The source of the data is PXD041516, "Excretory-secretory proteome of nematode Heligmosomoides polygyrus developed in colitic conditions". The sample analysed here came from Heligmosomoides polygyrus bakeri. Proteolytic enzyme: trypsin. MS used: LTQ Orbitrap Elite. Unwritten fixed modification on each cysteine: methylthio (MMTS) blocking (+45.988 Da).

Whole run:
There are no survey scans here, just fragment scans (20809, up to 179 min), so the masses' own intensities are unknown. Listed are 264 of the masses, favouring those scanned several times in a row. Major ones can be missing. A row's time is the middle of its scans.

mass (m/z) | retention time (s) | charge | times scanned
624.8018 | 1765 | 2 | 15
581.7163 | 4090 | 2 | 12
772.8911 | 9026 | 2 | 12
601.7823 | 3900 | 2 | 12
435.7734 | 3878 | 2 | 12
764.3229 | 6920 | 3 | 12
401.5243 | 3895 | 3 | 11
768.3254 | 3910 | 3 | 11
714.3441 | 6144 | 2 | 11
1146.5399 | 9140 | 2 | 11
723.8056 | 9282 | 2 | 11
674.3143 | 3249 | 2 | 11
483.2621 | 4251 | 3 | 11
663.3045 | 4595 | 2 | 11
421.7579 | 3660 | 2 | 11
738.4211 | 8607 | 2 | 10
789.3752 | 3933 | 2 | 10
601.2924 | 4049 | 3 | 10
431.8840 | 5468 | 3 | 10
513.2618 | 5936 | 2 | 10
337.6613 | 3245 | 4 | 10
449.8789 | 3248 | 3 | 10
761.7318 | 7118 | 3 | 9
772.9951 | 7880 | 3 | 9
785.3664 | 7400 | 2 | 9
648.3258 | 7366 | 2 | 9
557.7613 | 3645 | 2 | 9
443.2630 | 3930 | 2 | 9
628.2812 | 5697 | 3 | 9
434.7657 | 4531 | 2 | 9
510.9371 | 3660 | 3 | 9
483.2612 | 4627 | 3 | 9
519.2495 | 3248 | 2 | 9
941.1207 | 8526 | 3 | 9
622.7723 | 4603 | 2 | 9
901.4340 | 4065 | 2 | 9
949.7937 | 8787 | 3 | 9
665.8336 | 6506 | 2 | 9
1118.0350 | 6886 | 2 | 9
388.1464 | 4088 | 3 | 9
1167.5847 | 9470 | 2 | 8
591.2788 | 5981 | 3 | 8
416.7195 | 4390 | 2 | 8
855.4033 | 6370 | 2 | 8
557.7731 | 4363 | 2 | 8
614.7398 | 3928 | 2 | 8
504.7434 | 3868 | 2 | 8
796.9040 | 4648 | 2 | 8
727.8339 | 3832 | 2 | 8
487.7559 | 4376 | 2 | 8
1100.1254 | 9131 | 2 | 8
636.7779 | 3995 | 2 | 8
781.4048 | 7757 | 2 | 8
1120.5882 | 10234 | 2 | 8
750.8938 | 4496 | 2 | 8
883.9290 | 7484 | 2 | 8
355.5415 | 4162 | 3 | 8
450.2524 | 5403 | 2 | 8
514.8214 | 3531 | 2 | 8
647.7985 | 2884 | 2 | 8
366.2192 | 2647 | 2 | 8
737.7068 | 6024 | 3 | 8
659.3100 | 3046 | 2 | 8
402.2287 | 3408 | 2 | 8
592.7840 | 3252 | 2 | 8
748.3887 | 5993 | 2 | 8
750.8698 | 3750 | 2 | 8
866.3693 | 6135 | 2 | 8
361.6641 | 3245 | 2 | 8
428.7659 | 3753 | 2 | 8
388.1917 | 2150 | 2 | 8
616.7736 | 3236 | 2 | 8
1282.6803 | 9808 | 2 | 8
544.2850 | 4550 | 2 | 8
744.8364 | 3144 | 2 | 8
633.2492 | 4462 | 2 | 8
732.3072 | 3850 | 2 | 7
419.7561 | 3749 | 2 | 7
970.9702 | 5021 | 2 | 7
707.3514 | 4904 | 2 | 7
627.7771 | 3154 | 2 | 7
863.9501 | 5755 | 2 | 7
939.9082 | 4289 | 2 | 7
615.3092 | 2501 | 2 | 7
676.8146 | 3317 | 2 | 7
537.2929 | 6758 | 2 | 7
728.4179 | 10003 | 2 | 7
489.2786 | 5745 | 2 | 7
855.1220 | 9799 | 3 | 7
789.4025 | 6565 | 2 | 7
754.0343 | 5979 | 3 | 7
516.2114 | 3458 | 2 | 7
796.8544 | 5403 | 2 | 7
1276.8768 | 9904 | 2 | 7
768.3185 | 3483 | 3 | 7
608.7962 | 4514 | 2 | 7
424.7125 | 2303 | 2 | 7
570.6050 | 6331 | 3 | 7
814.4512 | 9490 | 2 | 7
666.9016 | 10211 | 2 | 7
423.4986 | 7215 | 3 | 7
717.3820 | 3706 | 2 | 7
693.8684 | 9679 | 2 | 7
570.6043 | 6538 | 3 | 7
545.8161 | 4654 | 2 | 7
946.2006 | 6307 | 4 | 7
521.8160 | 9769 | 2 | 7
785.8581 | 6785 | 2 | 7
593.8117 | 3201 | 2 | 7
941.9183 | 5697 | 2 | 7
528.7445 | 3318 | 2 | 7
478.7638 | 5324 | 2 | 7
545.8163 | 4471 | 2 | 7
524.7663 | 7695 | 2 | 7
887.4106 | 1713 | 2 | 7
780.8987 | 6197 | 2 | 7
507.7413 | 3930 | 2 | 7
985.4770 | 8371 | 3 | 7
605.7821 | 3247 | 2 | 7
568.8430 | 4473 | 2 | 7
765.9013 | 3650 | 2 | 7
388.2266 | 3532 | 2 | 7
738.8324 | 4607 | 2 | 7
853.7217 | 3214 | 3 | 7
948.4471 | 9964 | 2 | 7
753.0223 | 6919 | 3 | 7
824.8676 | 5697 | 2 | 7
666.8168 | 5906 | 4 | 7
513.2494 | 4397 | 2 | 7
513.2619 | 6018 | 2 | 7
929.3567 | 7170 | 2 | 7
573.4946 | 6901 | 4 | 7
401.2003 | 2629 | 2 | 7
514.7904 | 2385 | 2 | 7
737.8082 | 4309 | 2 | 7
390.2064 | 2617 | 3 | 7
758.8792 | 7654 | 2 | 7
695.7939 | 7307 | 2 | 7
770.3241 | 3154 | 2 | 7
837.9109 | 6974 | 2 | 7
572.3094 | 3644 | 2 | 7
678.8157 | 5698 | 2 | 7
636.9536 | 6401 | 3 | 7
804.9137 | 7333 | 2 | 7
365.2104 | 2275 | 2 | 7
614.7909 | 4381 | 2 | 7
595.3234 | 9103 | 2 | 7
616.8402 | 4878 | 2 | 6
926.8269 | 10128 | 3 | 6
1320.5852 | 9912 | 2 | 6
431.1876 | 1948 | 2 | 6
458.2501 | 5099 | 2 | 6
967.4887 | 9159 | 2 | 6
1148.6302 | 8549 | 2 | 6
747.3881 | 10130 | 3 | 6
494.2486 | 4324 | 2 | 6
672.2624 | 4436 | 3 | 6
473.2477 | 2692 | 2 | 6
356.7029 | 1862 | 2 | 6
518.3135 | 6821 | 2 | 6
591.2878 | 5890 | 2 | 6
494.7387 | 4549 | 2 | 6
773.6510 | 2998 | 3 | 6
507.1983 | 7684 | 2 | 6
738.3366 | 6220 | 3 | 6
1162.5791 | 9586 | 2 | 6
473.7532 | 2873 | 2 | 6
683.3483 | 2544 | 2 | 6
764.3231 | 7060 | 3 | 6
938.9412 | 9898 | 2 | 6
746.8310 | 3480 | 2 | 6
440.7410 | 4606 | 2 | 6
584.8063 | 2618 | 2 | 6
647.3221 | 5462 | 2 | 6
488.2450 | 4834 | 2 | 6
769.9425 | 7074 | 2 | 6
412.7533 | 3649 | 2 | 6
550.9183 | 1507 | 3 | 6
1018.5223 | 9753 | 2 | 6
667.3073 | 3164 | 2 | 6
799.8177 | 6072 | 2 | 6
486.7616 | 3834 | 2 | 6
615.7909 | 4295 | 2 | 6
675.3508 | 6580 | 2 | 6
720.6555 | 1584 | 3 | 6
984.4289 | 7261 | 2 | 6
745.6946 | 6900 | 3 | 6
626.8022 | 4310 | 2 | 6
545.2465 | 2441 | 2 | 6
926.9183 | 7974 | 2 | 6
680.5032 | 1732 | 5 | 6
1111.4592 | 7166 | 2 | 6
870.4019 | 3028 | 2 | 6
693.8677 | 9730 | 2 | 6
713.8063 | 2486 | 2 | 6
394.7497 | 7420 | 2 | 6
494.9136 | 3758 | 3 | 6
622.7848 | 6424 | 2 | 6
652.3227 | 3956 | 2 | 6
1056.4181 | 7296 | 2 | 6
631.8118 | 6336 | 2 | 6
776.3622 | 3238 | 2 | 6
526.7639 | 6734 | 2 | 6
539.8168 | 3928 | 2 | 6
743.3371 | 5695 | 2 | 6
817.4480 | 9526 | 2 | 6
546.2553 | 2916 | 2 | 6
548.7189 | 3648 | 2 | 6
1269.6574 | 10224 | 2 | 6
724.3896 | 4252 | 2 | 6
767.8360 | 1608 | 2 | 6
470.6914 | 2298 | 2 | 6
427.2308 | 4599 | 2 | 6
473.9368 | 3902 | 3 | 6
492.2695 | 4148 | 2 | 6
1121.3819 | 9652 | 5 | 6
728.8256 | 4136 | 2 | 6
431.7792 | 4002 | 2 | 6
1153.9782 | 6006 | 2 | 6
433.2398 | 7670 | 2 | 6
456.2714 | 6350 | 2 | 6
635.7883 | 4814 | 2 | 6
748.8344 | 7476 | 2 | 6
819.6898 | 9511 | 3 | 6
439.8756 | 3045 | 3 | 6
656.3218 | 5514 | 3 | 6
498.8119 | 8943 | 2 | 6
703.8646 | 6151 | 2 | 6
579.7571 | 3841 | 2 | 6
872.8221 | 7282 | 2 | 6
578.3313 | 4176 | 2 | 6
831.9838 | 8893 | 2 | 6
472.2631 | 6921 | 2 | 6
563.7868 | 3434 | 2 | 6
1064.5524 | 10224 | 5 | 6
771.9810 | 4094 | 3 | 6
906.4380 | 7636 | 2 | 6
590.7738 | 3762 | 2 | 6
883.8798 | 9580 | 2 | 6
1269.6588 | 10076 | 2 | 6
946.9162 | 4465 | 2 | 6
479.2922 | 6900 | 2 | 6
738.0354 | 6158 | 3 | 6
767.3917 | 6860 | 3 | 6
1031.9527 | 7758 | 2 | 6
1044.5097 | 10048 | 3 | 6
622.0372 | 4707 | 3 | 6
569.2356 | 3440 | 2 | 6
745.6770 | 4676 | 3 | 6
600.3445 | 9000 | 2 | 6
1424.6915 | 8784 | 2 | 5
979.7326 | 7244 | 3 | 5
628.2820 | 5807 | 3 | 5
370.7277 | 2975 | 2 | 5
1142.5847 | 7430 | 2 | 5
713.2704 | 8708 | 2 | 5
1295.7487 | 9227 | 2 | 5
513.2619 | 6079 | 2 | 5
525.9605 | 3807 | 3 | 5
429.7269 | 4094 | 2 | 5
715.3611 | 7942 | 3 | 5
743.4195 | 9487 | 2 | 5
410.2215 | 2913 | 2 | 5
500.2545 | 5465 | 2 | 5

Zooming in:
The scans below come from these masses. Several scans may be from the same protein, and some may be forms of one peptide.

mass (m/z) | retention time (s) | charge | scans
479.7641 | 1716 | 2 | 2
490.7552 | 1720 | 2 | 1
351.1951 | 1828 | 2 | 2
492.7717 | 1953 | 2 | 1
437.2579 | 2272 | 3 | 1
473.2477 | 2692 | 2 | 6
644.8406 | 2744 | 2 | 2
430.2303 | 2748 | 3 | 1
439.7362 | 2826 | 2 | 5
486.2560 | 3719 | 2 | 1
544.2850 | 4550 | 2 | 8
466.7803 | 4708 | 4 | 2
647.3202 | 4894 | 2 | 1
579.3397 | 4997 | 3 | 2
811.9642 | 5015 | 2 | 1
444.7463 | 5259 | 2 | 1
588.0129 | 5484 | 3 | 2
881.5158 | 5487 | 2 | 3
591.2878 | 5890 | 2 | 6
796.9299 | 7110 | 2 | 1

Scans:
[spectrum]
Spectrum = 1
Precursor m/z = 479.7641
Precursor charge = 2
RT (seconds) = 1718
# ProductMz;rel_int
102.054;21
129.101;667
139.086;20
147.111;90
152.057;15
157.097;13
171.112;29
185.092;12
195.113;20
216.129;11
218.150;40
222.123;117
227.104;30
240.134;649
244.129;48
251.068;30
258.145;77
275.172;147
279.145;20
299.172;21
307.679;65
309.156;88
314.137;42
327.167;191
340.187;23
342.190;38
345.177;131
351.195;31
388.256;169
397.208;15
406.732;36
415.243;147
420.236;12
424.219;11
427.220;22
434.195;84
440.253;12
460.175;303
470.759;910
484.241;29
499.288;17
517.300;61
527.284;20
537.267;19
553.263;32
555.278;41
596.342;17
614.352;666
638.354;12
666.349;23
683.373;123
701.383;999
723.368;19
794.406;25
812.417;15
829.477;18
Peak assignments: 147.111 (y1); 218.150 (y2); 275.172 (y3); 388.256 (y4); 517.300 (y5); 614.352 (y6); 307.679 (y6²⁺); 701.383 (y7); 351.195 (y7²⁺); 829.477 (y8); 415.243 (y8²⁺); 258.145 (b2); 345.177 (b3); 812.417 (b8); 129.101 (y1-H2O); 499.288 (y5-H2O); 596.342 (y6-H2O); 683.373 (y7-H2O); 342.190 (y7-H2O²⁺); 406.732 (y8-NH3²⁺); 240.134 (b2-H2O); 327.167 (b3-H2O); 424.219 (b4-H2O); 553.263 (b5-H2O); 666.349 (b6-H2O); 723.368 (b7-H2O); 794.406 (b8-H2O); 102.054 (a1); 470.759 (precursor-H2O²⁺); 157.097 (internal SP-CO); 171.112 (internal LG); 185.092 (internal SP); 227.104 (internal PE); 314.137 (internal SPE); 340.187 (internal PEL); 397.208 (internal PELG); 427.220 (internal SPEL)
Proposed sequence: EKSPELGAK - 0.99
Source protein: Fatty-acid and retinol-binding protein 1 (HPBE_LOCUS23575, A0A183GLK6)

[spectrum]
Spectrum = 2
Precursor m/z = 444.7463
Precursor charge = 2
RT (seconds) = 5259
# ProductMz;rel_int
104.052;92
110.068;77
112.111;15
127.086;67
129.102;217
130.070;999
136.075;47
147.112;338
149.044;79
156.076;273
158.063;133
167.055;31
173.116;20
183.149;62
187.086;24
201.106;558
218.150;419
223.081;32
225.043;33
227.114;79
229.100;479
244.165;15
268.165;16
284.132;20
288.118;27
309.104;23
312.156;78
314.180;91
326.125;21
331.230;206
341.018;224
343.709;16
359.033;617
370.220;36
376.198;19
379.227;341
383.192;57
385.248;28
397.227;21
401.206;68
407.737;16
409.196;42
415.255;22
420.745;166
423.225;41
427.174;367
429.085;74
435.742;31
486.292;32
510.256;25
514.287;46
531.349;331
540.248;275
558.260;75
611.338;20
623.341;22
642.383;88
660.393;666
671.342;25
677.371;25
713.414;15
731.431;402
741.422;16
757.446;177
Peak assignments: 147.112 (y1); 218.150 (y2); 331.230 (y3); 531.349 (y5); 660.393 (y6); 731.431 (y7); 158.063 (b1); 229.100 (b2); 558.260 (b5); 671.342 (b6); 129.102 (y1-H2O); 642.383 (y6-H2O); 713.414 (y7-H2O); 540.248 (b5-H2O); 130.070 (a1); 201.106 (a2); 435.742 (precursor-H2O²⁺); 288.118 (internal AES); 401.206 (internal AESL); 104.052 (immonium M)
Proposed sequence: (+26.02)-MAESLLAK - 0.85 or anything else - 0.15
Source protein: Fatty-acid and retinol-binding protein 1 (HPBE_LOCUS23575, A0A183GLK6)

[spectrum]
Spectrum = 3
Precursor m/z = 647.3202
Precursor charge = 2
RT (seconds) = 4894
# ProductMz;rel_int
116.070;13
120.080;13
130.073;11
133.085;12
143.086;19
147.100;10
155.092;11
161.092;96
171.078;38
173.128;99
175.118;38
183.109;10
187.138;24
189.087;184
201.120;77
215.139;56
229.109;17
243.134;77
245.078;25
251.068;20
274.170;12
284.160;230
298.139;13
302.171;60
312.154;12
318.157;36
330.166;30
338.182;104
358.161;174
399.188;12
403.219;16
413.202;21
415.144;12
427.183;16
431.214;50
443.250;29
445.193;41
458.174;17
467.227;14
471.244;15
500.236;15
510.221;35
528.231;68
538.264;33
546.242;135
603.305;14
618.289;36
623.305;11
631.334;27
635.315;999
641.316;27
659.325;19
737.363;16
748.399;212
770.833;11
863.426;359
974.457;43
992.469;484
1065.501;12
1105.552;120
Peak assignments: 175.118 (y1); 338.182 (y2); 467.227 (y3); 538.264 (y4); 635.315 (y5); 318.157 (y5²⁺); 748.399 (y6); 863.426 (y7); 992.469 (y8); 1105.552 (y9); 189.087 (b2); 302.171 (b3); 431.214 (b4); 546.242 (b5); 659.325 (b6); 618.289 (y5-NH3); 974.457 (y8-H2O); 171.078 (b2-H2O); 284.160 (b3-H2O); 413.202 (b4-H2O); 528.231 (b5-H2O); 641.316 (b6-H2O); 161.092 (a2); 403.219 (a4); 631.334 (a6); 215.139 (internal IE-CO); 243.134 (internal IE); 245.078 (internal ED); 298.139 (internal PAE); 312.154 (internal SIE-H2O); 330.166 (internal SIE); 358.161 (internal IED); 445.193 (internal SIED); 471.244 (internal IEDI)
Proposed sequence: TSIEDIPAEYR - 0.99
Source protein: Fatty-acid and retinol-binding protein 1 (HPBE_LOCUS23575, A0A183GLK6)

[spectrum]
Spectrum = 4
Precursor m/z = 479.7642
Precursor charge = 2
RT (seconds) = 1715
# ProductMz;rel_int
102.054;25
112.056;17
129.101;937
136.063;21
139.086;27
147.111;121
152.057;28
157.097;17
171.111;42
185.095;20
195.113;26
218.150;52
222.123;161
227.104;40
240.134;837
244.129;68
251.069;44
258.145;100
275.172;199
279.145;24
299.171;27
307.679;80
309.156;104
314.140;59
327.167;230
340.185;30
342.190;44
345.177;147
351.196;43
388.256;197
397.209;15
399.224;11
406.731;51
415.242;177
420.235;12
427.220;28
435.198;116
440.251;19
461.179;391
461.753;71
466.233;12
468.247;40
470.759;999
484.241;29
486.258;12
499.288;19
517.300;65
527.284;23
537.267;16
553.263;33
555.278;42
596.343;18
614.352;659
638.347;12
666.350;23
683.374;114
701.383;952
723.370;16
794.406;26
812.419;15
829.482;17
The same precursor as scan 1 and at about the same time. Shared peaks include that scan's y4, y5, y6, y6²⁺, y7, y7²⁺, y8 and y8²⁺.
Peak assignments: 147.111 (y1); 218.150 (y2); 275.172 (y3); 388.256 (y4); 517.300 (y5); 614.352 (y6); 307.679 (y6²⁺); 701.383 (y7); 351.196 (y7²⁺); 829.482 (y8); 415.242 (y8²⁺); 258.145 (b2); 345.177 (b3); 812.419 (b8); 129.101 (y1-H2O); 499.288 (y5-H2O); 596.343 (y6-H2O); 683.374 (y7-H2O); 342.190 (y7-H2O²⁺); 406.731 (y8-NH3²⁺); 240.134 (b2-H2O); 327.167 (b3-H2O); 553.263 (b5-H2O); 666.350 (b6-H2O); 723.370 (b7-H2O); 794.406 (b8-H2O); 102.054 (a1); 470.759 (precursor-H2O²⁺); 227.104 (internal PE); 340.185 (internal PEL); 397.209 (internal PELG); 427.220 (internal SPEL); 468.247 (internal PELGA)
Proposed sequence: EKSPELGAK - 0.99
Source protein: Fatty-acid and retinol-binding protein 1 (HPBE_LOCUS23575, A0A183GLK6)

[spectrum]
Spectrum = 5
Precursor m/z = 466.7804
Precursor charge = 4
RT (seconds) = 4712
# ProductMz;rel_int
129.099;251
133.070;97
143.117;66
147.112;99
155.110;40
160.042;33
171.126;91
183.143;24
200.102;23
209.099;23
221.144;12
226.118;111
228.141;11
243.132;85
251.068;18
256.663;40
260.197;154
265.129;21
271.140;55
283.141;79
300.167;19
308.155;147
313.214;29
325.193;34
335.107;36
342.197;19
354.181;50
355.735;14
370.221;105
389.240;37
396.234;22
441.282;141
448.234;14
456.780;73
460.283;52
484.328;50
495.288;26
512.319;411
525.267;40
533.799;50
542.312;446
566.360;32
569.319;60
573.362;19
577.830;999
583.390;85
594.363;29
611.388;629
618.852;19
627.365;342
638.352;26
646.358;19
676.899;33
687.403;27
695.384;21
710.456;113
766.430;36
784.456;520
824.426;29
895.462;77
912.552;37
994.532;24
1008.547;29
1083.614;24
Peak assignments: 147.112 (y1); 260.197 (y2); 389.240 (y3); 573.362 (y5); 687.403 (y6); 784.456 (y7); 912.552 (y8); 456.780 (y8²⁺); 1083.614 (y10); 542.312 (y10²⁺); 577.830 (y11²⁺); 627.365 (y12²⁺); 676.899 (y13²⁺); 441.282 (b4); 221.144 (b4²⁺); 512.319 (b5); 256.663 (b5²⁺); 611.388 (b6); 710.456 (b7); 355.735 (b7²⁺); 533.799 (y10-NH3²⁺); 569.319 (y11-NH3²⁺); 618.852 (y12-NH3²⁺); 495.288 (b5-NH3); 594.363 (b6-NH3); 484.328 (a5); 583.390 (a6); 200.102 (internal QA); 243.132 (internal EL); 271.140 (internal QAA); 300.167 (internal GNK); 525.267 (internal PNLAE); 638.352 (internal PNLAEL)
Proposed sequence: KIQAAVVAGNKPNLAELK - 0.99
Source protein: Fatty-acid and retinol-binding protein 1 (HPBE_LOCUS23575, A0A183GLK6)

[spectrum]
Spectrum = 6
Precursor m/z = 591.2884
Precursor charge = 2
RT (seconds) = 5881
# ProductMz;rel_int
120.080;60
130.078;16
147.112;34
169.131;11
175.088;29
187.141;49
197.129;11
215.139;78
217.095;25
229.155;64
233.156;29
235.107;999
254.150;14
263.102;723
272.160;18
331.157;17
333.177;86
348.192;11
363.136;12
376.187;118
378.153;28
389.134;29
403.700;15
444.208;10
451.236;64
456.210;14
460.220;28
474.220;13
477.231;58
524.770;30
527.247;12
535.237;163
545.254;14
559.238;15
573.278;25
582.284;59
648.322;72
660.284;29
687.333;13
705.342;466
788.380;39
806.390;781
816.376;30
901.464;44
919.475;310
Peak assignments: 147.112 (y1); 333.177 (y3); 535.237 (y5); 648.322 (y6); 705.342 (y7); 806.390 (y8); 403.700 (y8²⁺); 919.475 (y9); 263.102 (b2); 376.187 (b3); 477.231 (b4); 687.333 (y7-H2O); 788.380 (y8-H2O); 901.464 (y9-H2O); 451.236 (y9-H2O²⁺); 524.770 (y10-H2O²⁺); 235.107 (a2); 348.192 (a3); 582.284 (precursor-H2O²⁺); 197.129 (internal LT-H2O); 215.139 (internal LT); 254.150 (internal LTG-H2O); 272.160 (internal LTG); 389.134 (internal SDAD); 120.080 (immonium F)
Proposed sequence: DFLTGLSDADK - 0.99
Source protein: Fatty-acid and retinol-binding protein 1 (HPBE_LOCUS23575, A0A183GLK6)

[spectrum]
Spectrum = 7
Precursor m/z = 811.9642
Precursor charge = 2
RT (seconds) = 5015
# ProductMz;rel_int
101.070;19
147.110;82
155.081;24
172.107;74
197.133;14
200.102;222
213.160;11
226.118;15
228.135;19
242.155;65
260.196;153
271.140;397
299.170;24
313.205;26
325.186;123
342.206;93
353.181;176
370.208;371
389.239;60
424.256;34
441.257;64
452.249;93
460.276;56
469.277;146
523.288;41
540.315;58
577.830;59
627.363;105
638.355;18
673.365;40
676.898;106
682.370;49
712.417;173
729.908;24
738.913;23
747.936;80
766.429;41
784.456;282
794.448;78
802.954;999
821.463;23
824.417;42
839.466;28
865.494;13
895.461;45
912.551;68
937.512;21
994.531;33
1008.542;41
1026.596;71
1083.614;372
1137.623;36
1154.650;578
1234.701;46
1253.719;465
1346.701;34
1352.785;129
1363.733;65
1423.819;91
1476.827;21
Against scan 5, the neutral mass is about 241.18 Da lighter. Recurring here: that scan's y2, y3, y7, y8, y10, y11²⁺, y12²⁺ and y13²⁺. Shifted by that mass: that scan's b4 to 200.102 (b2 here), b5 to 271.140 (b3 here), b6 to 370.208 (b4 here), b7 to 469.277 (b5 here).
Peak assignments: 147.110 (y1); 260.196 (y2); 389.239 (y3); 460.276 (y4); 784.456 (y7); 912.551 (y8); 1026.596 (y9); 1083.614 (y10); 1154.650 (y11); 577.830 (y11²⁺); 1253.719 (y12); 627.363 (y12²⁺); 1352.785 (y13); 676.898 (y13²⁺); 1423.819 (y14); 712.417 (y14²⁺); 747.936 (y15²⁺); 200.102 (b2); 271.140 (b3); 370.208 (b4); 469.277 (b5); 540.315 (b6); 839.466 (b9); 1363.733 (b14); 682.370 (b14²⁺); 1476.827 (b15); 738.913 (b15²⁺); 1137.623 (y11-NH3); 353.181 (b4-NH3); 452.249 (b5-NH3); 523.288 (b6-NH3); 821.463 (b9-H2O); 1346.701 (b14-NH3); 673.365 (b14-H2O²⁺); 729.908 (b15-H2O²⁺); 101.070 (a1); 172.107 (a2); 802.954 (precursor-H2O²⁺); 228.135 (internal NL); 299.170 (internal NLA); 325.186 (internal PNL); 638.355 (internal PNLAEL)
Proposed sequence: QAAVVAGNKPNLAELK - 0.99
Source protein: Fatty-acid and retinol-binding protein 1 (HPBE_LOCUS23575, A0A183GLK6)

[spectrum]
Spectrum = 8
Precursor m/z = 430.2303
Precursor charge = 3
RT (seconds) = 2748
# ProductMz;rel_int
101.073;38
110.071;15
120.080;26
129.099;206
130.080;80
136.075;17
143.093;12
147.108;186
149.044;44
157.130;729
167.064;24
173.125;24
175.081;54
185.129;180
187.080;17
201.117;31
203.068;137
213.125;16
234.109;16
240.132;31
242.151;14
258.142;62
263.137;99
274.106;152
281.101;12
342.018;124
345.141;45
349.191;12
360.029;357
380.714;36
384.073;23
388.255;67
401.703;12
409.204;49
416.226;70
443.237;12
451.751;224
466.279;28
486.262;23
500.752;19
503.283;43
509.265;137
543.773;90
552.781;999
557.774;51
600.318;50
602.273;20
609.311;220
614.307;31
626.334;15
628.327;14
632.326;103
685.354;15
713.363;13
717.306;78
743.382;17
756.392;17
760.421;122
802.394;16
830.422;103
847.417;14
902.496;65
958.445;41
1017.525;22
Peak assignments: 388.255 (y3); 503.283 (y4); 632.326 (y5); 760.421 (y6); 380.714 (y6²⁺); 902.496 (y8); 451.751 (y8²⁺); 1017.525 (y9); 509.265 (y9²⁺); 552.781 (y10²⁺); 185.129 (b2); 443.237 (y8-NH3²⁺); 500.752 (y9-NH3²⁺); 543.773 (y10-H2O²⁺); 600.318 (y11-H2O²⁺); 203.068 (internal SD); 242.151 (internal LQ); 274.106 (internal SDA); 345.141 (internal SDAA)
Proposed sequence: ALSDAAKEDLQK - 0.99
Source protein: Fatty-acid and retinol-binding protein 1 (HPBE_LOCUS23575, A0A183GLK6)

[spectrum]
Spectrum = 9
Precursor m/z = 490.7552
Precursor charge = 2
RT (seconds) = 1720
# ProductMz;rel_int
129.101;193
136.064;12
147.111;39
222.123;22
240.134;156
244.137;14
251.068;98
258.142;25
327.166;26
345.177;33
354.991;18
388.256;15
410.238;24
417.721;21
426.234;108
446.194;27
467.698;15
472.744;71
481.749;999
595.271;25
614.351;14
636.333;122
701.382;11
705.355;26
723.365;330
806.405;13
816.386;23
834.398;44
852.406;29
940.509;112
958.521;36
Compared with scan 4, this peptide measures about 21.98 Da heavier. Recurring here: that scan's b2, b3, y1 and y4. Moved by the same mass, divided by the ion's charge: that scan's b8 to 834.398, y6 to 636.333, y7 to 723.365, y8²⁺ to 426.234.
Peak assignments: 147.111 (y1); 388.256 (y4); 636.333 (y6); 723.365 (y7); 426.234 (y8²⁺); 258.142 (b2); 345.177 (b3); 834.398 (b8); 129.101 (y1-H2O); 705.355 (y7-H2O); 417.721 (y8-NH3²⁺); 240.134 (b2-H2O); 327.166 (b3-H2O); 816.386 (b8-H2O); 806.405 (a8); 481.749 (precursor-H2O²⁺)
Proposed sequence: EKSPELGAK, carrying a sodium ion in place of a proton (+21.982 Da) at an undetermined site - 0.90
Source protein: Fatty-acid and retinol-binding protein 1 (HPBE_LOCUS23575, A0A183GLK6)

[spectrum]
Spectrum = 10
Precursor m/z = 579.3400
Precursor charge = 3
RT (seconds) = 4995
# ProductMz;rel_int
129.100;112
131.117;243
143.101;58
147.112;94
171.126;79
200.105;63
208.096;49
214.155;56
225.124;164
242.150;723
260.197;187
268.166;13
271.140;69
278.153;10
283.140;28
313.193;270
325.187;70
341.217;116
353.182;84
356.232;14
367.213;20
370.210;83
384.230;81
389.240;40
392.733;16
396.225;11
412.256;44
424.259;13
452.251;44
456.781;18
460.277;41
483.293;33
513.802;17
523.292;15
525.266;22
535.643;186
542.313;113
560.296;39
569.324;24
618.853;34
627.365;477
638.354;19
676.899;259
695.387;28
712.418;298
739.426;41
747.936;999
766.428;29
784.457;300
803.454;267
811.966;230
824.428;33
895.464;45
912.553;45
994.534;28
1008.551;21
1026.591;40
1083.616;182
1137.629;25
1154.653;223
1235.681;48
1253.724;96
Compared with scan 7, this peptide measures about 113.08 Da heavier. Shared peaks include scan 7's y9, y10, y11, y12, y12²⁺, y13²⁺, y14²⁺ and y15²⁺. Moved by the same mass: scan 7's b4 to 483.293 (b5 here).
Peak assignments: 147.112 (y1); 260.197 (y2); 389.240 (y3); 460.277 (y4); 784.457 (y7); 392.733 (y7²⁺); 912.553 (y8); 456.781 (y8²⁺); 1026.591 (y9); 513.802 (y9²⁺); 1083.616 (y10); 542.313 (y10²⁺); 1154.653 (y11); 1253.724 (y12); 627.365 (y12²⁺); 676.899 (y13²⁺); 712.418 (y14²⁺); 747.936 (y15²⁺); 811.966 (y16²⁺); 242.150 (b2); 483.293 (b5); 1137.629 (y11-NH3); 618.853 (y12-NH3²⁺); 739.426 (y15-NH3²⁺); 803.454 (y16-NH3²⁺); 225.124 (b2-NH3); 214.155 (a2); 200.105 (internal QA); 271.140 (internal QAA); 325.187 (internal PNL); 341.217 (internal AAVV); 370.210 (internal QAAV); 396.225 (internal PNLA); 525.266 (internal PNLAE); 638.354 (internal PNLAEL)
Proposed sequence: IQAAVVAGNKPNLAELK - 0.99
Source protein: Fatty-acid and retinol-binding protein 1 (HPBE_LOCUS23575, A0A183GLK6)

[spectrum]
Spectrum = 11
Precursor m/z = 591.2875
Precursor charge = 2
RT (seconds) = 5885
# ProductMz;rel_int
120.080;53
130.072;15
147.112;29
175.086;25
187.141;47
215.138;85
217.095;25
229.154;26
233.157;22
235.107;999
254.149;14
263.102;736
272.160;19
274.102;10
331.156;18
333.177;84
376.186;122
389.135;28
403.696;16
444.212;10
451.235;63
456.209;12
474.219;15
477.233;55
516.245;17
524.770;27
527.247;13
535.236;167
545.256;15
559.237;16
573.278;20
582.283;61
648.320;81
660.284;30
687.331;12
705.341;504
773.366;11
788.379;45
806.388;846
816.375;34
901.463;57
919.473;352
Same precursor as scan 6 and at about the same time. Shared peaks include scan 6's y1, y3, y5, y6, y7, y8, y8²⁺ and y9.
Peak assignments: 147.112 (y1); 333.177 (y3); 535.236 (y5); 648.320 (y6); 705.341 (y7); 806.388 (y8); 403.696 (y8²⁺); 919.473 (y9); 263.102 (b2); 376.186 (b3); 477.233 (b4); 687.331 (y7-H2O); 788.379 (y8-H2O); 901.463 (y9-H2O); 451.235 (y9-H2O²⁺); 524.770 (y10-H2O²⁺); 516.245 (b5-H2O); 235.107 (a2); 582.283 (precursor-H2O²⁺); 215.138 (internal LT); 254.149 (internal LTG-H2O); 272.160 (internal LTG); 274.102 (internal SDA); 120.080 (immonium F)
Proposed sequence: DFLTGLSDADK - 0.99
Source protein: Fatty-acid and retinol-binding protein 1 (HPBE_LOCUS23575, A0A183GLK6)

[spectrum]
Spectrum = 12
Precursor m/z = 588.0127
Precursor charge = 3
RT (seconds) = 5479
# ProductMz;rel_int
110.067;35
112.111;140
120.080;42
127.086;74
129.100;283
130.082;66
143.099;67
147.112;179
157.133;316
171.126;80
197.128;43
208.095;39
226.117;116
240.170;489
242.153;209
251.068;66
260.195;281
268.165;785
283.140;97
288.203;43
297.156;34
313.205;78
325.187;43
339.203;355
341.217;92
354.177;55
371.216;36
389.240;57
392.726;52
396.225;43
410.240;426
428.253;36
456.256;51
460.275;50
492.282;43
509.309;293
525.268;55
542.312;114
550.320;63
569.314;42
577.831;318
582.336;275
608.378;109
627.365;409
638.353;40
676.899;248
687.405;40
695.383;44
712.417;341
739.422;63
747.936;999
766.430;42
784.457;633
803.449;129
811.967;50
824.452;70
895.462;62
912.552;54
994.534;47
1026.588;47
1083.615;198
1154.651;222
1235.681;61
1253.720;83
Against scan 10, this peptide measures about 26.02 Da heavier. Shared peaks include that scan's y10²⁺, y11, y12, y12²⁺, y13²⁺, y14²⁺, y15²⁺ and y16²⁺. Moved by the same mass: that scan's b2 to 268.165, b5 to 509.309.
Peak assignments: 147.112 (y1); 260.195 (y2); 389.240 (y3); 460.275 (y4); 687.405 (y6); 784.457 (y7); 912.552 (y8); 1026.588 (y9); 1083.615 (y10); 542.312 (y10²⁺); 1154.651 (y11); 577.831 (y11²⁺); 1253.720 (y12); 627.365 (y12²⁺); 676.899 (y13²⁺); 712.417 (y14²⁺); 747.936 (y15²⁺); 811.967 (y16²⁺); 268.165 (b2); 339.203 (b3); 410.240 (b4); 509.309 (b5); 608.378 (b6); 569.314 (y11-NH3²⁺); 739.422 (y15-NH3²⁺); 803.449 (y16-NH3²⁺); 492.282 (b5-NH3); 112.111 (a1); 240.170 (a2); 582.336 (precursor-NH3³⁺); 325.187 (internal PNL); 341.217 (internal AAVV); 396.225 (internal PNLA); 525.268 (internal PNLAE); 638.353 (internal PNLAEL)
Proposed sequence: (+26.02)-IQAAVVAGNKPNLAELK - 0.85 or anything else - 0.15
Source protein: Fatty-acid and retinol-binding protein 1 (HPBE_LOCUS23575, A0A183GLK6)

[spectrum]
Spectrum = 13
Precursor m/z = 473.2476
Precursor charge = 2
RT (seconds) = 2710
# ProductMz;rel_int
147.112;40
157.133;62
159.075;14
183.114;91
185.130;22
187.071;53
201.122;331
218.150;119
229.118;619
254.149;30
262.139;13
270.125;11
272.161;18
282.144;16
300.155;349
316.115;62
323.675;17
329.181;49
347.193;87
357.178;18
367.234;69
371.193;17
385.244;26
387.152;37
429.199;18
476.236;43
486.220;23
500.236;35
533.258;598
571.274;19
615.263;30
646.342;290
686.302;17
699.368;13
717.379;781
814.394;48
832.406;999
Peak assignments: 147.112 (y1); 218.150 (y2); 347.193 (y3); 476.236 (y4); 533.258 (y5); 646.342 (y6); 323.675 (y6²⁺); 717.379 (y7); 832.406 (y8); 229.118 (b2); 300.155 (b3); 329.181 (y3-H2O); 699.368 (y7-H2O); 814.394 (y8-H2O); 282.144 (b3-H2O); 201.122 (a2); 272.161 (a3); 157.133 (internal AL-CO); 159.075 (internal DA-CO); 185.130 (internal AL); 187.071 (internal DA); 316.115 (internal GEE); 357.178 (internal DALG); 371.193 (internal ALGE); 387.152 (internal GEEA); 429.199 (internal LGEE)
Proposed sequence: IDALGEEAK - 0.99
Source protein: Fatty-acid and retinol-binding protein 1 (HPBE_LOCUS23575, A0A183GLK6)

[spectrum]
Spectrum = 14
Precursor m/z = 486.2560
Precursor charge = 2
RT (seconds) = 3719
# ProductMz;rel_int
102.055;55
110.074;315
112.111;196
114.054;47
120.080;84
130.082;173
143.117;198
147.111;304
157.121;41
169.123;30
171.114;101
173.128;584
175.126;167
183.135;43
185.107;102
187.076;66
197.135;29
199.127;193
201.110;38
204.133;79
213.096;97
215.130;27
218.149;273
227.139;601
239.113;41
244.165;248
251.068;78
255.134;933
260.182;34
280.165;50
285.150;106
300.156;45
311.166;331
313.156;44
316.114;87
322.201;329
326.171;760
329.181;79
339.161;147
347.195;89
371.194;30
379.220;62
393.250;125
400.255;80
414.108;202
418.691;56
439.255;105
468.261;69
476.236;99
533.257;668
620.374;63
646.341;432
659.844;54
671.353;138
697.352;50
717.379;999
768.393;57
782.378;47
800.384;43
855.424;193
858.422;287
Compared with scan 13, this peptide measures about 26.02 Da heavier. Shared peaks include that scan's y1, y2, y3, y4, y5, y6 and y7. Shifted by that mass: that scan's b2 to 255.134, b3 to 326.171.
Peak assignments: 147.111 (y1); 218.149 (y2); 347.195 (y3); 476.236 (y4); 533.257 (y5); 646.341 (y6); 717.379 (y7); 255.134 (b2); 326.171 (b3); 439.255 (b4); 329.181 (y3-H2O); 112.111 (a1); 227.139 (a2); 143.117 (internal LG-CO); 171.114 (internal LG); 300.156 (internal DAL); 316.114 (internal GEE); 371.194 (internal ALGE); 102.055 (immonium E)
Proposed sequence: (+26.02)-IDALGEEAK - 0.70 or anything else - 0.30
Source protein: Fatty-acid and retinol-binding protein 1 (HPBE_LOCUS23575, A0A183GLK6), if the peptide is right

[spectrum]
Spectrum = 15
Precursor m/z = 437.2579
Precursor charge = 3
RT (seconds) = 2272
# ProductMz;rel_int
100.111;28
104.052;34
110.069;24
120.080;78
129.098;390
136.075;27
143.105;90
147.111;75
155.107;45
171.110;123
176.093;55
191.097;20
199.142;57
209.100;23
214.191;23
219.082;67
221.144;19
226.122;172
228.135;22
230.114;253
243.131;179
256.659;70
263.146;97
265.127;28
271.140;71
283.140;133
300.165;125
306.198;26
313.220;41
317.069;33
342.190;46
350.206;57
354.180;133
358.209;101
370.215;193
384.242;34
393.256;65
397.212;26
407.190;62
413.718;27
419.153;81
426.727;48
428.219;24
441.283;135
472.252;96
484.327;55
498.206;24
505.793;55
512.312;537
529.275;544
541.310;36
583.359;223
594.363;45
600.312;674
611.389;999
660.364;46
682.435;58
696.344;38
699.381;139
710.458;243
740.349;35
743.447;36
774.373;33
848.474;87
Relative to scan 5, the neutral mass is about 554.34 Da lighter. The peaks in common include scan 5's b4, b4²⁺, b6 and b7. Shifted by that mass: scan 5's y7 to 230.114 (y2 here), y8 to 358.209 (y3 here), y10 to 529.275 (y5 here).
Peak assignments: 230.114 (y2); 358.209 (y3); 472.252 (y4); 529.275 (y5); 600.312 (y6); 699.381 (y7); 441.283 (b4); 221.144 (b4²⁺); 611.389 (b6); 306.198 (b6²⁺); 710.458 (b7); 594.363 (b6-NH3); 214.191 (a2); 228.135 (internal VAG); 271.140 (internal QAA); 300.165 (internal GNK)
Proposed sequence: KIQAAVVAGNKPN - 0.99
Source protein: Fatty-acid and retinol-binding protein 1 (HPBE_LOCUS23575, A0A183GLK6)

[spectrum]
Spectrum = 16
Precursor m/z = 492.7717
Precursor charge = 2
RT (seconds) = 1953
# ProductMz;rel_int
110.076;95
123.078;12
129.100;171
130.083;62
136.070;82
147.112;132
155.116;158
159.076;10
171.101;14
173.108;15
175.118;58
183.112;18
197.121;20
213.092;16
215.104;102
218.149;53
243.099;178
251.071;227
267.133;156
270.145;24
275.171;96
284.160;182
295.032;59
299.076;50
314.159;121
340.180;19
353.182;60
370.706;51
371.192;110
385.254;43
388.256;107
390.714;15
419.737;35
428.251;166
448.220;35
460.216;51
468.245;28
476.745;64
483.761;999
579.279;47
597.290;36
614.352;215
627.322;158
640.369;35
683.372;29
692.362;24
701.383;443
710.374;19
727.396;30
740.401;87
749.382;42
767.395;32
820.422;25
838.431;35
Relative to scan 4, this peptide measures about 26.01 Da heavier. Shared peaks include that scan's y1, y2, y3, y4, y6 and y7. Shifted by that mass: scan 4's b2 to 284.160, b3 to 371.192, b8 to 838.431.
Peak assignments: 147.112 (y1); 218.149 (y2); 275.171 (y3); 388.256 (y4); 614.352 (y6); 701.383 (y7); 284.160 (b2); 371.192 (b3); 468.245 (b4); 597.290 (b5); 710.374 (b6); 767.395 (b7); 838.431 (b8); 683.372 (y7-H2O); 267.133 (b2-NH3); 353.182 (b3-H2O); 579.279 (b5-H2O); 692.362 (b6-H2O); 749.382 (b7-H2O); 820.422 (b8-H2O); 483.761 (precursor-H2O²⁺)
Proposed sequence: (+26.02)-EKSPELGAK - 0.85 or anything else - 0.15
Source protein: Fatty-acid and retinol-binding protein 1 (HPBE_LOCUS23575, A0A183GLK6)

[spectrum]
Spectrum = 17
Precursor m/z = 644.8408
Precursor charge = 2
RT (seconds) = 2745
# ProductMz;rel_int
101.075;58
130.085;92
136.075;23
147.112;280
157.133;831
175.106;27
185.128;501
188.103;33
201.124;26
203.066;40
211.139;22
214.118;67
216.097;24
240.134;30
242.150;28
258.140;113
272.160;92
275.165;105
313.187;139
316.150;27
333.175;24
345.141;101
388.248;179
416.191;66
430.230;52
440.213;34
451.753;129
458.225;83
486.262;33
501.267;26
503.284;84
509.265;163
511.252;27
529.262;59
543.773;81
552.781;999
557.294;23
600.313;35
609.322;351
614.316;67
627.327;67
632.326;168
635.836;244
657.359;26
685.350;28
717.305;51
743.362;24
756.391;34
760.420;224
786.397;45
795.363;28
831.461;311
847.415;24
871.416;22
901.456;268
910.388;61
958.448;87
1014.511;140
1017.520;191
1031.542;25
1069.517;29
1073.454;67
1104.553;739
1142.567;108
Same neutral mass as scan 8, at another charge and at about the same time. The peaks in common include that scan's b2, y4, y5, y6, y8²⁺, y9, y9²⁺ and y10²⁺.
Peak assignments: 147.112 (y1); 503.284 (y4); 632.326 (y5); 760.420 (y6); 831.461 (y7); 451.753 (y8²⁺); 1017.520 (y9); 509.265 (y9²⁺); 1104.553 (y10); 552.781 (y10²⁺); 609.322 (y11²⁺); 185.128 (b2); 272.160 (b3); 458.225 (b5); 529.262 (b6); 657.359 (b7); 786.397 (b8); 1014.511 (b10); 1142.567 (b11); 130.085 (y1-NH3); 486.262 (y4-NH3); 614.316 (y5-H2O); 543.773 (y10-H2O²⁺); 600.313 (y11-H2O²⁺); 440.213 (b5-H2O); 511.252 (b6-H2O); 157.133 (a2); 430.230 (a5); 501.267 (a6); 635.836 (precursor-H2O²⁺); 201.124 (internal LS); 203.066 (internal SD); 242.150 (internal LQ); 316.150 (internal LSD); 345.141 (internal SDAA)
Proposed sequence: ALSDAAKEDLQK - 0.99
Source protein: Fatty-acid and retinol-binding protein 1 (HPBE_LOCUS23575, A0A183GLK6)

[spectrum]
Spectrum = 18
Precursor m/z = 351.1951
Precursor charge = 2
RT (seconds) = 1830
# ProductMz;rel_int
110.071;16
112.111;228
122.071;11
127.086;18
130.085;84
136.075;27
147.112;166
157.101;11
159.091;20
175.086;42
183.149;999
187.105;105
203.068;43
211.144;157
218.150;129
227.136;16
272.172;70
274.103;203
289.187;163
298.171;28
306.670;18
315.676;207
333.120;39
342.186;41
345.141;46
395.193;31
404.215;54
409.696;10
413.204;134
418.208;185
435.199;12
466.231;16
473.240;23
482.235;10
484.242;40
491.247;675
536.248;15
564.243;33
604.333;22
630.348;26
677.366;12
Peak assignments: 147.112 (y1); 218.150 (y2); 289.187 (y3); 404.215 (y4); 491.247 (y5); 604.333 (y6); 211.144 (b2); 413.204 (b4); 484.242 (b5); 130.085 (y1-NH3); 473.240 (y5-H2O); 395.193 (b4-H2O); 466.231 (b5-H2O); 183.149 (a2); 342.186 (precursor-H2O²⁺); 203.068 (internal SD); 274.103 (internal SDA); 345.141 (internal SDAA)
Proposed sequence: (+26.02)-ALSDAAK - 0.75 or anything else - 0.25
Source protein: Fatty-acid and retinol-binding protein 1 (HPBE_LOCUS23575, A0A183GLK6), if the peptide is right

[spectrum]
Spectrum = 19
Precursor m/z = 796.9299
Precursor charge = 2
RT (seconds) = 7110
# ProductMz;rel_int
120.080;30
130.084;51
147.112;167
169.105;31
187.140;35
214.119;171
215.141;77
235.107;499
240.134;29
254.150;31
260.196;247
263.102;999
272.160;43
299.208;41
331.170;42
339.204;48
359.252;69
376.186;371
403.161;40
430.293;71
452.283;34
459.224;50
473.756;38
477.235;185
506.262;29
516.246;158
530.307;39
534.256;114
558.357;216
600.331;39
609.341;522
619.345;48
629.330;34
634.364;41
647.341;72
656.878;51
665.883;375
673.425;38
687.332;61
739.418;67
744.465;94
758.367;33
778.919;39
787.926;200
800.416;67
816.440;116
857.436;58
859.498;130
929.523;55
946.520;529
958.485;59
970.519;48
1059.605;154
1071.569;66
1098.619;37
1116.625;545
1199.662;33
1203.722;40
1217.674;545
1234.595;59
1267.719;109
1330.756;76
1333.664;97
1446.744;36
Against scan 6, the neutral mass is about 411.28 Da heavier. The peaks in common include scan 6's b2, b3, b4 and y1. Shifted by that mass: scan 6's y3 to 744.465 (y7 here), y5 to 946.520 (y9 here), y6 to 1059.605 (y10 here), y7 to 1116.625 (y11 here), y8 to 1217.674 (y12 here).
Peak assignments: 147.112 (y1); 260.196 (y2); 673.425 (y6); 744.465 (y7); 946.520 (y9); 1059.605 (y10); 530.307 (y10²⁺); 1116.625 (y11); 1217.674 (y12); 609.341 (y12²⁺); 1330.756 (y13); 665.883 (y13²⁺); 739.418 (y14²⁺); 263.102 (b2); 376.186 (b3); 477.235 (b4); 534.256 (b5); 647.341 (b6); 1234.595 (b12); 1333.664 (b13); 1446.744 (b14); 130.084 (y1-NH3); 1098.619 (y11-H2O); 1199.662 (y12-H2O); 600.331 (y12-H2O²⁺); 656.878 (y13-H2O²⁺); 459.224 (b4-H2O); 516.246 (b5-H2O); 629.330 (b6-H2O); 235.107 (a2); 506.262 (a5); 619.345 (a6); 787.926 (precursor-H2O²⁺); 215.141 (internal LT); 254.150 (internal LTG-H2O); 272.160 (internal LTG); 299.208 (internal KAV); 120.080 (immonium F)
Proposed sequence: DFLTGLSDADKAVLK - 0.99
Source protein: Fatty-acid and retinol-binding protein 1 (HPBE_LOCUS23575, A0A183GLK6)

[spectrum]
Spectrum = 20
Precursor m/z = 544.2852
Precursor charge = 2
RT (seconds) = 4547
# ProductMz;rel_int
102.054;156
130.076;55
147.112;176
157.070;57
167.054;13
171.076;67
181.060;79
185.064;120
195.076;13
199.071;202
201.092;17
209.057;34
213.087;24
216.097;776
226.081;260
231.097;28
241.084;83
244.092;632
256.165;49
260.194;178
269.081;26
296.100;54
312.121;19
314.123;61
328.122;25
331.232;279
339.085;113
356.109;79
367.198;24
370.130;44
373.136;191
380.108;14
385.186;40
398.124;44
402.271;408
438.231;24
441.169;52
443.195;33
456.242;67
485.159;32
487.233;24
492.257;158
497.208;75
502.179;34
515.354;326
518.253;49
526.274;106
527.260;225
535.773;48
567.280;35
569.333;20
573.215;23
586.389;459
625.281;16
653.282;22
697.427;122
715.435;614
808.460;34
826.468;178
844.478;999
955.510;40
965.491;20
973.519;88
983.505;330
Peak assignments: 147.112 (y1); 260.194 (y2); 331.232 (y3); 402.271 (y4); 515.354 (y5); 586.389 (y6); 715.435 (y7); 844.478 (y8); 973.519 (y9); 244.092 (b2); 373.136 (b3); 502.179 (b4); 573.215 (b5); 697.427 (y7-H2O); 826.468 (y8-H2O); 955.510 (y9-H2O); 226.081 (b2-H2O); 356.109 (b3-NH3); 216.097 (a2); 535.773 (precursor-NH3²⁺); 256.165 (internal ALA); 102.054 (immonium E)
Proposed sequence: NEEEALAALK - 0.99
Source protein: Fatty-acid and retinol-binding protein 1 (HPBE_LOCUS23575, A0A183GLK6)

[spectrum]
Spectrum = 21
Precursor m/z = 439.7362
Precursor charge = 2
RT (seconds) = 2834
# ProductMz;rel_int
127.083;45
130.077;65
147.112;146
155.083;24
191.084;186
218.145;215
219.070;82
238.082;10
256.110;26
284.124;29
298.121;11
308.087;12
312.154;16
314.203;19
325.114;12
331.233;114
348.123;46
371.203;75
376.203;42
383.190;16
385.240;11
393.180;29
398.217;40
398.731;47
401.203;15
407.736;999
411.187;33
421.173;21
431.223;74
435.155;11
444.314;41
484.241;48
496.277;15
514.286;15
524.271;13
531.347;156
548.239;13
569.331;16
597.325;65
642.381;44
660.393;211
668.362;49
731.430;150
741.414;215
Against scan 2, the neutral mass is about 10.02 Da lighter. Recurring here: scan 2's y1, y3, y5, y6 and y7. Moved by the same mass: scan 2's b5 to 548.239.
Peak assignments: 147.112 (y1); 331.233 (y3); 444.314 (y4); 531.347 (y5); 660.393 (y6); 731.430 (y7); 348.123 (b3); 435.155 (b4); 548.239 (b5); 314.203 (y3-NH3); 642.381 (y6-H2O); 155.083 (b2-CH4SO); 284.124 (b3-CH4SO); 484.241 (b5-CH4SO); 597.325 (b6-CH4SO); 668.362 (b7-CH4SO); 191.084 (a2); 407.736 (precursor-CH4SO²⁺); 431.223 (precursor-NH3²⁺); 401.203 (internal AESL)
Proposed sequence: M(+15.99)AESLLAK - 0.99
Source protein: Fatty-acid and retinol-binding protein 1 (HPBE_LOCUS23575, A0A183GLK6)

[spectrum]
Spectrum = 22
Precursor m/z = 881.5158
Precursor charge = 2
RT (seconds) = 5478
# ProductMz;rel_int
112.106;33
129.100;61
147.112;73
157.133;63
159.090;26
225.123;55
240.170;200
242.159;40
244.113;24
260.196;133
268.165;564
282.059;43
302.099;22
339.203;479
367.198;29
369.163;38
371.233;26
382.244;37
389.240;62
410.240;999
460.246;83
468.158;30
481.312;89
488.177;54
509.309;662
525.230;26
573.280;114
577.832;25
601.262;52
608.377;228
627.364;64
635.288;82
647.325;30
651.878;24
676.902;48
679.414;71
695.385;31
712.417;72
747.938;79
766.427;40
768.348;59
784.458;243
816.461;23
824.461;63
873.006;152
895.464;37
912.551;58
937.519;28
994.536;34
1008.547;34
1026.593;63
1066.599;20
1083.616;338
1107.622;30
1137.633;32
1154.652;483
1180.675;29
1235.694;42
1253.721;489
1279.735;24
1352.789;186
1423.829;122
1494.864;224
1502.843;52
The same neutral mass as scan 12, in a different charge state and at about the same time. Shared peaks include that scan's y10, y11, y11²⁺, y12, y12²⁺, y13²⁺, y14²⁺ and y15²⁺.
Peak assignments: 147.112 (y1); 260.196 (y2); 389.240 (y3); 784.458 (y7); 912.551 (y8); 1026.593 (y9); 1083.616 (y10); 1154.652 (y11); 577.832 (y11²⁺); 1253.721 (y12); 627.364 (y12²⁺); 1352.789 (y13); 676.902 (y13²⁺); 1423.829 (y14); 712.417 (y14²⁺); 1494.864 (y15); 747.938 (y15²⁺); 268.165 (b2); 339.203 (b3); 410.240 (b4); 509.309 (b5); 608.377 (b6); 679.414 (b7); 651.878 (b13²⁺); 1502.843 (b15); 371.233 (y3-H2O); 1137.633 (y11-NH3); 240.170 (a2); 382.244 (a4); 481.312 (a5); 873.006 (precursor-NH3²⁺)
Proposed sequence: (+26.02)-IQAAVVAGNKPNLAELK - 0.90
Source protein: Fatty-acid and retinol-binding protein 1 (HPBE_LOCUS23575, A0A183GLK6)

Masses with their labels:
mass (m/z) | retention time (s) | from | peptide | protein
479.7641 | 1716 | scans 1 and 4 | EKSPELGAK | Fatty-acid and retinol-binding protein 1 (A0A183GLK6)
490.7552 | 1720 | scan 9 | EKSPELGAK plus a sodium ion in place of a proton (+21.982 Da), site not determined | Fatty-acid and retinol-binding protein 1 (A0A183GLK6)
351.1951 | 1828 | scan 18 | (+26.02)-ALSDAAK (uncertain) | Fatty-acid and retinol-binding protein 1 (A0A183GLK6), if the peptide is right
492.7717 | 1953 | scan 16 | (+26.02)-EKSPELGAK | Fatty-acid and retinol-binding protein 1 (A0A183GLK6)
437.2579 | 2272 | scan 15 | KIQAAVVAGNKPN | Fatty-acid and retinol-binding protein 1 (A0A183GLK6)
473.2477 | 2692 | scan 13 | IDALGEEAK | Fatty-acid and retinol-binding protein 1 (A0A183GLK6)
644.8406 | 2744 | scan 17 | ALSDAAKEDLQK | Fatty-acid and retinol-binding protein 1 (A0A183GLK6)
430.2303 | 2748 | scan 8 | ALSDAAKEDLQK | Fatty-acid and retinol-binding protein 1 (A0A183GLK6)
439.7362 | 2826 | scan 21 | M(+15.99)AESLLAK | Fatty-acid and retinol-binding protein 1 (A0A183GLK6)
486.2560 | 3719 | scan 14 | (+26.02)-IDALGEEAK (uncertain) | Fatty-acid and retinol-binding protein 1 (A0A183GLK6), if the peptide is right
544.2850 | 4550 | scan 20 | NEEEALAALK | Fatty-acid and retinol-binding protein 1 (A0A183GLK6)
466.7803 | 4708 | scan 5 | KIQAAVVAGNKPNLAELK | Fatty-acid and retinol-binding protein 1 (A0A183GLK6)
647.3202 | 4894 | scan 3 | TSIEDIPAEYR | Fatty-acid and retinol-binding protein 1 (A0A183GLK6)
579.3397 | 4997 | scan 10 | IQAAVVAGNKPNLAELK | Fatty-acid and retinol-binding protein 1 (A0A183GLK6)
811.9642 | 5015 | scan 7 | QAAVVAGNKPNLAELK | Fatty-acid and retinol-binding protein 1 (A0A183GLK6)
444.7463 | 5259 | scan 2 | (+26.02)-MAESLLAK | Fatty-acid and retinol-binding protein 1 (A0A183GLK6)
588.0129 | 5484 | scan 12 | (+26.02)-IQAAVVAGNKPNLAELK | Fatty-acid and retinol-binding protein 1 (A0A183GLK6)
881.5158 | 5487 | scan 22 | (+26.02)-IQAAVVAGNKPNLAELK | Fatty-acid and retinol-binding protein 1 (A0A183GLK6)
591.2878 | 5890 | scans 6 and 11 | DFLTGLSDADK | Fatty-acid and retinol-binding protein 1 (A0A183GLK6)
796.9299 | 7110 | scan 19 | DFLTGLSDADKAVLK | Fatty-acid and retinol-binding protein 1 (A0A183GLK6)

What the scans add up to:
- Scans 1, 2, 3, 4, 5, 6, 7, 8, 9, 10, 11, 12, 13, 15, 16, 17, 19, 20, 21 and 22: 12 peptides of Fatty-acid and retinol-binding protein 1 (HPBE_LOCUS23575, A0A183GLK6). These scans cover residues 21-31, 40-54, 65-83, 95-103, 115-132, 144-155 and 172-179 of its 180 residues. Scans 14 and 18 may belong here too.